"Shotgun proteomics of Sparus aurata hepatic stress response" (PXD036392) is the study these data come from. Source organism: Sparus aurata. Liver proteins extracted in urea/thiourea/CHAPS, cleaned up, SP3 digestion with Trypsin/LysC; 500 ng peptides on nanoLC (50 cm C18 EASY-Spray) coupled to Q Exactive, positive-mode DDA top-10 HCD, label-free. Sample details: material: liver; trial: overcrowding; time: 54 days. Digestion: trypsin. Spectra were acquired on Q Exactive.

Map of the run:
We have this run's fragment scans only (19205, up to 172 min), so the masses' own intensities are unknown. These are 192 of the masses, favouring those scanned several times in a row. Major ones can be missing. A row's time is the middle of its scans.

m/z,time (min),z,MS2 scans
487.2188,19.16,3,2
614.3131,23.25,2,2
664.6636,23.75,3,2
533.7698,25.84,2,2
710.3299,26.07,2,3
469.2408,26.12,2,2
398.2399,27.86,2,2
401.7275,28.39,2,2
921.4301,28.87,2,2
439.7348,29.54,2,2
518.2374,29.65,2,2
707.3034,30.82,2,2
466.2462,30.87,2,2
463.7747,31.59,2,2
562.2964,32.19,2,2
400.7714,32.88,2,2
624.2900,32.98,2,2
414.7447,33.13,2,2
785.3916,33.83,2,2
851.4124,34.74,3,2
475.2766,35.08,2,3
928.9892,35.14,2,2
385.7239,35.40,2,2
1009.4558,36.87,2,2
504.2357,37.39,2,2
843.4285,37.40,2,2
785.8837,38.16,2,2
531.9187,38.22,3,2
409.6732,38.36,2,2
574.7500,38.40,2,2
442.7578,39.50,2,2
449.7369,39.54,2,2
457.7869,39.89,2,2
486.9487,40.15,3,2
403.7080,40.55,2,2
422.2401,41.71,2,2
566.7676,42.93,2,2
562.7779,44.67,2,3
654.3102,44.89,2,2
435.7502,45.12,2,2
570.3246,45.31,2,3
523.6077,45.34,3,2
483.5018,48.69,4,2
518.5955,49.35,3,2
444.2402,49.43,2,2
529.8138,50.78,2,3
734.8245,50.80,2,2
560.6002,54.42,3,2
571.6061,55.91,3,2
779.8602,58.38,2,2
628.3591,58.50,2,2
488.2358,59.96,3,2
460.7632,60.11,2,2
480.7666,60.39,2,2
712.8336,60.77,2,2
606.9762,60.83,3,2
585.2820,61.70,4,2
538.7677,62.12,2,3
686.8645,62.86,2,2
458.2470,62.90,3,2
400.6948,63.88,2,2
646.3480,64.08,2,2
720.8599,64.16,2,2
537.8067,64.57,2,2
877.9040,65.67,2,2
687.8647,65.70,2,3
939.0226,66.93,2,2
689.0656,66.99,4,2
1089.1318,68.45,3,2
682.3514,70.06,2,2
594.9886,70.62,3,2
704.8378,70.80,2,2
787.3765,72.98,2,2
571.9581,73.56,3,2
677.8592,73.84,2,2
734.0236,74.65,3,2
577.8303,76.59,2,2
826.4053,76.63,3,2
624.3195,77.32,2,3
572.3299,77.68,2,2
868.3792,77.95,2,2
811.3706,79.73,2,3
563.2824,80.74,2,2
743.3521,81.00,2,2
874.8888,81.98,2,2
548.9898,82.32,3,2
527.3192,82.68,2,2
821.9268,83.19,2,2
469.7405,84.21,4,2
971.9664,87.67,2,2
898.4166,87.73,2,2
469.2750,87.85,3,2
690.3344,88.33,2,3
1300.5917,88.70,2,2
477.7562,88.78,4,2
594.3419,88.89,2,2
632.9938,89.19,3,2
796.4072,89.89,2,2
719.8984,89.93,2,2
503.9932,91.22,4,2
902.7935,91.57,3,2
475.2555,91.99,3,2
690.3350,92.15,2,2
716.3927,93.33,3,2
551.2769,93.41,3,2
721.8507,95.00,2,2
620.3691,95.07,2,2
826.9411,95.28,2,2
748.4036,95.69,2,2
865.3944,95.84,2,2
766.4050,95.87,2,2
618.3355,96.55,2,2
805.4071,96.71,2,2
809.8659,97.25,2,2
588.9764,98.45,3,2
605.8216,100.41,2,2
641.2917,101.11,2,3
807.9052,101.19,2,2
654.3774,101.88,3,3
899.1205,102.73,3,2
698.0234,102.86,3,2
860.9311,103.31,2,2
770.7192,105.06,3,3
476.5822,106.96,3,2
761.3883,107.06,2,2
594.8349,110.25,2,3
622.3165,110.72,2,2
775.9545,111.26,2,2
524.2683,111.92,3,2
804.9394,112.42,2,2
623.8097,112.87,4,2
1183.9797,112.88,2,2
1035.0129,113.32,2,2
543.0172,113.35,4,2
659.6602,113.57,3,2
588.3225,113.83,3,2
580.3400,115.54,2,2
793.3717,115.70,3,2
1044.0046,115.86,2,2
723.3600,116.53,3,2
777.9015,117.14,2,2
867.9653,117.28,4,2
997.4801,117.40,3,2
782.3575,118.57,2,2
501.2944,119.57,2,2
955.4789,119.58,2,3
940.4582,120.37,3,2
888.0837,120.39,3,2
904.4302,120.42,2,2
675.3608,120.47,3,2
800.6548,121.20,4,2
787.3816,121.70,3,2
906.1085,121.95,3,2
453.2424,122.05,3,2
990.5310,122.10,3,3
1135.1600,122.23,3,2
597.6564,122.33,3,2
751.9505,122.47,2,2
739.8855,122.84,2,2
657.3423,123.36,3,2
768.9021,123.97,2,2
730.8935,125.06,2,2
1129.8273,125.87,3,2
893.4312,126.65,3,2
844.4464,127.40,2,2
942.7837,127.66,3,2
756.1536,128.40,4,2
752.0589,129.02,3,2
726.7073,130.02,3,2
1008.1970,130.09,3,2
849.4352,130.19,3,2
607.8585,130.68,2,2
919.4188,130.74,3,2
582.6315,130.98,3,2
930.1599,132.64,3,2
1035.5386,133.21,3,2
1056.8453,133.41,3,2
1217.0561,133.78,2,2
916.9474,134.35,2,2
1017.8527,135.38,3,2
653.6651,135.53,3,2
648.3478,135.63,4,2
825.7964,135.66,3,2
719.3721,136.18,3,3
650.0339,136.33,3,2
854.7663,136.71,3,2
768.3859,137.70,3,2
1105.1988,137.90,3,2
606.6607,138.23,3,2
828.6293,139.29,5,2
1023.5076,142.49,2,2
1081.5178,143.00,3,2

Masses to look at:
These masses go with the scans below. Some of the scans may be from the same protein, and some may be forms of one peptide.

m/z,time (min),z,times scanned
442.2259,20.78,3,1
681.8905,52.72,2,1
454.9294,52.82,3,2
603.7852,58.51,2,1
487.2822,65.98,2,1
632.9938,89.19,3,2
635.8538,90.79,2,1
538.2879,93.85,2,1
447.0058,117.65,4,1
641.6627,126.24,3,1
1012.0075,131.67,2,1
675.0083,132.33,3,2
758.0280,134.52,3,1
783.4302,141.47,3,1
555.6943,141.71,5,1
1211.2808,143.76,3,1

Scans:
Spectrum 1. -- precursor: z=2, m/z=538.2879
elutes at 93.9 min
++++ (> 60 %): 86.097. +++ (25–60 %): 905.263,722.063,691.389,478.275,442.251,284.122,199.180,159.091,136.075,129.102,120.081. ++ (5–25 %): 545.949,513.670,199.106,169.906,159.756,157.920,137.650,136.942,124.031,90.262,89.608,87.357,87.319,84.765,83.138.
First choice: TPWNVGVFR, probability 90%
From: Complement component C9 (c9, A0A671XHX8)
Assignments: 478.275 (y4+); 691.389 (y6+); 199.106 (b2+); 120.081 (F immonium); 159.091 (W immonium)

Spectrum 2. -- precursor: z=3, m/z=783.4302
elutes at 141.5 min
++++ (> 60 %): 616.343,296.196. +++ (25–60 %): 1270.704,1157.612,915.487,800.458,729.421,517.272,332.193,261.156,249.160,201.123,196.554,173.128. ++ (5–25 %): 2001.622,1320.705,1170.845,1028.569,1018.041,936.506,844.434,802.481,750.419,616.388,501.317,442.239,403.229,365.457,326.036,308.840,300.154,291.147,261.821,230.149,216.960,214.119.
First choice: ISLYSGDITKLEIDAIVNAANK, probability 99%
From: Mono-ADP ribosylhydrolase 1 (MACROD1, A0A671X1P6)
Assignments: 261.156 (y2+); 332.193 (y3+); 403.229 (y4+); 517.272 (y5+); 616.343 (y6+); 729.421 (y7+); 800.458 (y8+); 915.487 (y9+); 1028.569 (y10+); 1157.612 (y11+); 1270.704 (y12+); 750.419 (y14++); 936.506 (y18++); 1018.041 (y19++); 201.123 (b2+); 1320.705 (b12+); 296.196 (b3-H2O+); 173.128 (a2+); 214.119 (VN internal); 230.149 (TK internal); 300.154 (IDA internal)

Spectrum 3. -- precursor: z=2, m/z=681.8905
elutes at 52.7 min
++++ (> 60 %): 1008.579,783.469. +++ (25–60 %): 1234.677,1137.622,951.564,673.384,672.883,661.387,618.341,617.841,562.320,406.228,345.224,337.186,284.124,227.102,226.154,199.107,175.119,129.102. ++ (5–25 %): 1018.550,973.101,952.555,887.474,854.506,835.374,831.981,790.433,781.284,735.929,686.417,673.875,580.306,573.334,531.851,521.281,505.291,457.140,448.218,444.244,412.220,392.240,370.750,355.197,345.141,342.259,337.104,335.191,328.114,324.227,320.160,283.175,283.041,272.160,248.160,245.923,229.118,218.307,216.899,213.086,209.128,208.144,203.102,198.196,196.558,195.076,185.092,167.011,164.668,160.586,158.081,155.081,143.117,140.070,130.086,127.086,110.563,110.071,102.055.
First choice: KPEGPAPIIDAVR, probability 99%
From: Large ribosomal subunit protein uL15 (RPL27A, A0A671YIZ3)
Assignments: 175.119 (y1+); 345.224 (y3+); 573.334 (y5+); 686.417 (y6+); 783.469 (y7+); 392.240 (y7++); 854.506 (y8+); 951.564 (y9+); 1008.579 (y10+); 1137.622 (y11+); 1234.677 (y12+); 617.841 (y12++); 226.154 (b2+); 355.197 (b3+); 412.220 (b4+); 580.306 (b6+); 1018.550 (b10+); 208.144 (b2-H2O+); 209.128 (b2-NH3+); 337.186 (b3-H2O+); 672.883 (prec-H2O++); 127.086 (GP-CO internal); 155.081 (GP internal); 199.107 (PE-CO internal); 227.102 (PE internal); 229.118 (ID internal); 284.124 (PEG internal); 324.227 (PII internal); 102.055 (E immonium); 673.384 (prec-H2O++ M+1)
Likely interfering peptide: ETDC[Carbamidomethyl]GVHINAGPEVGVASTK [z=3] - 248.160 (y2+); 335.191 (y3+); 406.228 (y4+); 562.320 (y6+); 661.387 (y7+); 790.433 (y8+)

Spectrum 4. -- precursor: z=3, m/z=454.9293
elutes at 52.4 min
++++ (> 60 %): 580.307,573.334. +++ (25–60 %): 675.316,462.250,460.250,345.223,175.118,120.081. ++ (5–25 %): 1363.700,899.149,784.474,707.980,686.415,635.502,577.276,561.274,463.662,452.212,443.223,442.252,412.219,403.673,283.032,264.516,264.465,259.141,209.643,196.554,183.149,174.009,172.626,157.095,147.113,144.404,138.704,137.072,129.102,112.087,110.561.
The same neutral mass as scan 3, in a different charge state and at about the same time. The peaks in common include that scan's b4+, b6+, y1+, y3+, y5+ and y6+.
First choice: KPEGPAPIIDAVR, probability 99%
From: Large ribosomal subunit protein uL15 (RPL27A, A0A671YIZ3)
Assignments: 175.118 (y1+); 345.223 (y3+); 460.250 (y4+); 573.334 (y5+); 686.415 (y6+); 412.219 (b4+); 580.307 (b6+); 443.223 (y4-NH3+); 452.212 (PEGPA internal); 112.087 (R-NH3 immonium)
Likely interfering peptide: RQFENLDGVMR [z=3] - 462.250 (y4+); 561.274 (b4+); 577.276 (y5+); 675.316 (b5+)

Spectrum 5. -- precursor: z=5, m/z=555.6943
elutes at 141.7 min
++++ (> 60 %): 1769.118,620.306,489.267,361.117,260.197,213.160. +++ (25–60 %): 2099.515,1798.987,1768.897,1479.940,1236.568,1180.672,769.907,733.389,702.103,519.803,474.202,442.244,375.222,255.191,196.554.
First choice: VLAAGGRPIIGHLHPEMYEIMNDIK, probability 90%
From: Alanine--glyoxylate aminotransferase (AGXT, A0A671UVS9)
Assignments: 260.197 (y2+); 375.222 (y3+); 489.267 (y4+); 620.306 (y5+); 733.389 (y6+); 213.160 (b2+); 361.117 (MND internal); 474.202 (IMND internal)

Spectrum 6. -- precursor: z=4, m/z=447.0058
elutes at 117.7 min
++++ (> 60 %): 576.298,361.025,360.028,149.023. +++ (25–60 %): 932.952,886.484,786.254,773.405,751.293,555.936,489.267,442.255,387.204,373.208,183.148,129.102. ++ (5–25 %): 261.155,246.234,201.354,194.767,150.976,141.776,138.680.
First choice: TGGLGHIHIPLLSDLNK, probability 90%
From: Thioredoxin-dependent peroxide reductase, mitochondrial (PRDX3, A0A671XM95)
Assignments: 261.155 (y2+); 489.267 (y4+); 576.298 (y5+); 773.405 (b8+); 387.204 (b8++); 886.484 (b9+); 129.102 (y1-H2O+)

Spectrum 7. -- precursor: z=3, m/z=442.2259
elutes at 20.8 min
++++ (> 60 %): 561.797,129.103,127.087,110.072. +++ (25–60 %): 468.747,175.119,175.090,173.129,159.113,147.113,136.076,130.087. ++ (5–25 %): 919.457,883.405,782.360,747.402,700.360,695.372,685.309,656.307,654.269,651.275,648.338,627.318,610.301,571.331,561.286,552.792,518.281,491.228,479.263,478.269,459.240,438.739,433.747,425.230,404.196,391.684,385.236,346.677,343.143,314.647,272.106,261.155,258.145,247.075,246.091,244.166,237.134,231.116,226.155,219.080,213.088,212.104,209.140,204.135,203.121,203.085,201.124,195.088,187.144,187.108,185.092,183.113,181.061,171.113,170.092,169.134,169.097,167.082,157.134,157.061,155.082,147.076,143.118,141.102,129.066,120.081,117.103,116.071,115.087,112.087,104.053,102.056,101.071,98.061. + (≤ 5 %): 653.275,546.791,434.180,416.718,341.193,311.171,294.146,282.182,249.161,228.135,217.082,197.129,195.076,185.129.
First choice: AMSVSSSSSGIRR, probability 99%
From: Keratin 4 (LOC115583917, A0A671XAX9) (or a close relative)
Assignments: 175.119 (y1+); 425.230 (y8++); 468.747 (y9++); 518.281 (y10++); 561.797 (y11++); 627.318 (y12++); 203.085 (b2+); 571.331 (y5-NH3+); 416.718 (y8-NH3++); 919.457 (y9-NH3+); 552.792 (y11-H2O++); 272.106 (b3-H2O+); 175.090 (a2+); 258.145 (SGI internal); 104.053 (M immonium); 112.087 (R-NH3 immonium)

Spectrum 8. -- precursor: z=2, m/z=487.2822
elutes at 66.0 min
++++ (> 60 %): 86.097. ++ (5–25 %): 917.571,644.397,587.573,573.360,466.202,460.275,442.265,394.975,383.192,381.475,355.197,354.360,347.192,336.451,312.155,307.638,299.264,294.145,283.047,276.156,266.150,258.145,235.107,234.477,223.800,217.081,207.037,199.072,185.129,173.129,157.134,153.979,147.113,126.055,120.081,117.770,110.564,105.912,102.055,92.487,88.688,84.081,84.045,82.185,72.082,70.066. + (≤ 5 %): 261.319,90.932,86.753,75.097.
First choice: ESLAILAEK, probability 99%
From: Alanine--glyoxylate aminotransferase (AGXT, A0A671UVS9)
Assignments: 147.113 (y1+); 276.156 (y2+); 347.192 (y3+); 460.275 (y4+); 573.360 (y5+); 644.397 (y6+); 217.081 (b2+); 258.145 (y2-H2O+); 442.265 (y4-H2O+); 199.072 (b2-H2O+); 312.155 (b3-H2O+); 383.192 (b4-H2O+); 102.055 (a1+); 157.134 (LA-CO internal); 185.129 (LA internal); 84.045 (E-H2O immonium); 84.081 (K-NH3 immonium); 86.097 (L/I immonium)

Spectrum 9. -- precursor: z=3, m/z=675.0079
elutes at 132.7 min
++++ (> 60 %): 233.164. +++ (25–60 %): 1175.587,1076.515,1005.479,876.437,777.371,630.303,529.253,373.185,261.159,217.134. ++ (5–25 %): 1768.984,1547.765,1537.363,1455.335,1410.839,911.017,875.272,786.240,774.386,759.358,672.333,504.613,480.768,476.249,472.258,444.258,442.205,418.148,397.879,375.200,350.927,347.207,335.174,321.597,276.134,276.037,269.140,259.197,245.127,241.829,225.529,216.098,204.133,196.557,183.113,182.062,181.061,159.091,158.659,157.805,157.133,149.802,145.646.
First choice: FLSQPFQVAEVFTGHMGK, probability 99%
From: ATP synthase subunit beta (ATP5F1B, A0A671YXY2)
Assignments: 204.133 (y2+); 335.174 (y3+); 529.253 (y5+); 630.303 (y6+); 777.371 (y7+); 876.437 (y8+); 1005.479 (y9+); 1076.515 (y10+); 1175.587 (y11+); 1547.765 (y14+); 774.386 (y14++); 261.159 (b2+); 476.249 (b4+); 759.358 (y7-H2O+); 233.164 (a2+); 216.098 (SQ internal); 217.134 (PF-CO internal); 245.127 (PF internal); 276.134 (FQ internal); 373.185 (QPF internal); 375.200 (FQV internal); 472.258 (PFQV internal); 672.333 (PFQVAE internal)

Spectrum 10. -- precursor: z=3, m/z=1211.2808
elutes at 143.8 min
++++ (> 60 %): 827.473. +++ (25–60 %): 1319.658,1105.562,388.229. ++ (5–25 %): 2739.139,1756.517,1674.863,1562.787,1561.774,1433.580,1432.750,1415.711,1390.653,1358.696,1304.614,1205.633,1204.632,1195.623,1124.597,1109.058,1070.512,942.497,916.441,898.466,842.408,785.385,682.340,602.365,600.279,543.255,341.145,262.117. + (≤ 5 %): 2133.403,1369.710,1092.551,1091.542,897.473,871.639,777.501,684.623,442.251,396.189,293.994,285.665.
First choice: LNSKPQDLLDAYGPPSNFLEIDVYDPQTIGVGR, probability 90%
From: Sorting nexin 12 (SNX12, A0A671VAL4)
Assignments: 388.229 (y4+); 602.365 (y6+); 827.473 (y8+); 942.497 (y9+); 1105.562 (y10+); 1204.632 (y11+); 1319.658 (y12+); 1432.750 (y13+); 1561.774 (y14+); 1674.863 (y15+); 1109.058 (y20++); 1124.597 (b10+); 1195.623 (b11+); 1358.696 (b12+); 1415.711 (b13+); 1091.542 (b20-H2O++); 262.117 (NF internal); 341.145 (PQD internal); 396.189 (PPSN internal); 543.255 (PPSNF internal); 682.340 (PQDLLD internal); 1205.633 (y11+ M+1); 1562.787 (y14+ M+1)

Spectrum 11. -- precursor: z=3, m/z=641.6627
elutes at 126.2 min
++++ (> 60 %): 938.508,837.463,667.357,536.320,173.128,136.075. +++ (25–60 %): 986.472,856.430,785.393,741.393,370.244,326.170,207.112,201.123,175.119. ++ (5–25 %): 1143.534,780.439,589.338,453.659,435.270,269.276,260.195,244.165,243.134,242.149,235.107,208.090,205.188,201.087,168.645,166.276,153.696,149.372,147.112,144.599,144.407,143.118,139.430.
First choice: KLQDWNAETGLMTFIR, probability 99%
From: Kynurenine 3-monooxygenase (KMO, A0A671TRG2)
Assignments: 175.119 (y1+); 435.270 (y3+); 536.320 (y4+); 667.357 (y5+); 780.439 (y6+); 837.463 (y7+); 938.508 (y8+); 370.244 (b3+); 785.393 (b6+); 856.430 (b7+); 1143.534 (b10+); 201.087 (AE internal); 242.149 (LQ internal)

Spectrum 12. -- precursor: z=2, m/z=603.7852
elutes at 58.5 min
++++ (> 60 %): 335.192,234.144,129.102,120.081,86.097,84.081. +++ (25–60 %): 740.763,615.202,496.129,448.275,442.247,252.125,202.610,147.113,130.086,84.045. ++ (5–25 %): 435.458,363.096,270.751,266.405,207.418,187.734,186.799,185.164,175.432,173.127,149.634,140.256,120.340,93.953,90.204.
First choice: no confident match

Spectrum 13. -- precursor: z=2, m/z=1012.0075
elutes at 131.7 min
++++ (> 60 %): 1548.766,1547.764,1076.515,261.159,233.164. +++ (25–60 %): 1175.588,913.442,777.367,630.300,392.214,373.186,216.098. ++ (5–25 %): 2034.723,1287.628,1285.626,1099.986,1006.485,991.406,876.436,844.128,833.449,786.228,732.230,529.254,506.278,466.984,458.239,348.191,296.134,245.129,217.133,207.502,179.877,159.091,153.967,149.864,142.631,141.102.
The same neutral mass as scan 9, in a different charge state. Recurring here: scan 9's b2+, y5+, y6+, y7+, y8+, y10+, y11+ and y14+.
First choice: FLSQPFQVAEVFTGHMGK, probability 99%
From: ATP synthase subunit beta (ATP5F1B, A0A671YXY2)
Assignments: 529.254 (y5+); 630.300 (y6+); 777.367 (y7+); 876.436 (y8+); 1076.515 (y10+); 1175.588 (y11+); 1547.764 (y14+); 261.159 (b2+); 348.191 (b3+); 1285.626 (y12-H2O+); 458.239 (b4-H2O+); 233.164 (a2+); 216.098 (SQ internal); 217.133 (PF-CO internal); 245.129 (PF internal); 296.134 (TGH internal); 373.186 (QPF internal); 1548.766 (y14+ M+1)

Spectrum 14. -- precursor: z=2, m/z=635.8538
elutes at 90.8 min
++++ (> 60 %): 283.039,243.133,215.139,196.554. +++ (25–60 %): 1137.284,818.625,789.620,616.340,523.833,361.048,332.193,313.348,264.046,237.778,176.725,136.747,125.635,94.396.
Compared with scan 2, the neutral mass is about 1077.58 Da lighter. The peaks in common include that scan's y3+ and y6+. Shifted by that mass: that scan's b12+ to 243.133 (b2+ here).
First choice: LEIDAIVNAANK, probability 90%
From: Mono-ADP ribosylhydrolase 1 (MACROD1, A0A671X1P6)
Assignments: 332.193 (y3+); 616.340 (y6+); 243.133 (b2+); 215.139 (a2+)

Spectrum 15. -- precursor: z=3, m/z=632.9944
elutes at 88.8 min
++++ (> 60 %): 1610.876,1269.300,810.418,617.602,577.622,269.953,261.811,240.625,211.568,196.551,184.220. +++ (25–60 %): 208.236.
First choice: not identified

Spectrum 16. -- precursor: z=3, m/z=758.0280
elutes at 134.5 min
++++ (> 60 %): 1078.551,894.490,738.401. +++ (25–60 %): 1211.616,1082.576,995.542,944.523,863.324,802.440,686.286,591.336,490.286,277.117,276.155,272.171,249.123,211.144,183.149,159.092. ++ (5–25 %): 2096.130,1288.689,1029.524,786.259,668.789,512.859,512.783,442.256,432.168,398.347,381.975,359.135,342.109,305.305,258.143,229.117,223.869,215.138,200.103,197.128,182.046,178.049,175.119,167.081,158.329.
First choice: no confident match

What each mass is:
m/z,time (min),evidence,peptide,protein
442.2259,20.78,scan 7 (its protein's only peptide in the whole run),AMSVSSSSSGIRR,Keratin 4 (A0A671XAX9) (or a close relative) (rests on one peptide)
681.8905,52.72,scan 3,KPEGPAPIIDAVR,RPL27A
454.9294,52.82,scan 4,KPEGPAPIIDAVR,RPL27A
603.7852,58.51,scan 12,not assigned,-
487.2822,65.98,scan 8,ESLAILAEK,AGXT
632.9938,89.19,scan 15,not assigned,-
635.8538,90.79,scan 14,LEIDAIVNAANK,MACROD1
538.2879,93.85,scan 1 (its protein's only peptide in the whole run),TPWNVGVFR,Complement component C9 (A0A671XHX8) (rests on one peptide)
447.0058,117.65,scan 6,TGGLGHIHIPLLSDLNK,PRDX3
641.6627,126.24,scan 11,KLQDWNAETGLMTFIR,KMO
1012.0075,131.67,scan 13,FLSQPFQVAEVFTGHMGK,ATP5F1B
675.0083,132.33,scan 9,FLSQPFQVAEVFTGHMGK,ATP5F1B
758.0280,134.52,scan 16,not assigned,-
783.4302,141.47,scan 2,ISLYSGDITKLEIDAIVNAANK,MACROD1
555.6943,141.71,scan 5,VLAAGGRPIIGHLHPEMYEIMNDIK,AGXT
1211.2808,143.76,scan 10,LNSKPQDLLDAYGPPSNFLEIDVYDPQTIGVGR,SNX12

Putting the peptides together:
- Scans 2 and 14: 2 peptides of Mono-ADP ribosylhydrolase 1 (MACROD1, A0A671X1P6). These scans cover residues 189-210 of its 370 residues.
- Scans 5 and 8: 2 peptides of Alanine--glyoxylate aminotransferase (AGXT, A0A671UVS9). These scans cover residues 133-157 and 371-379 of its 489 residues.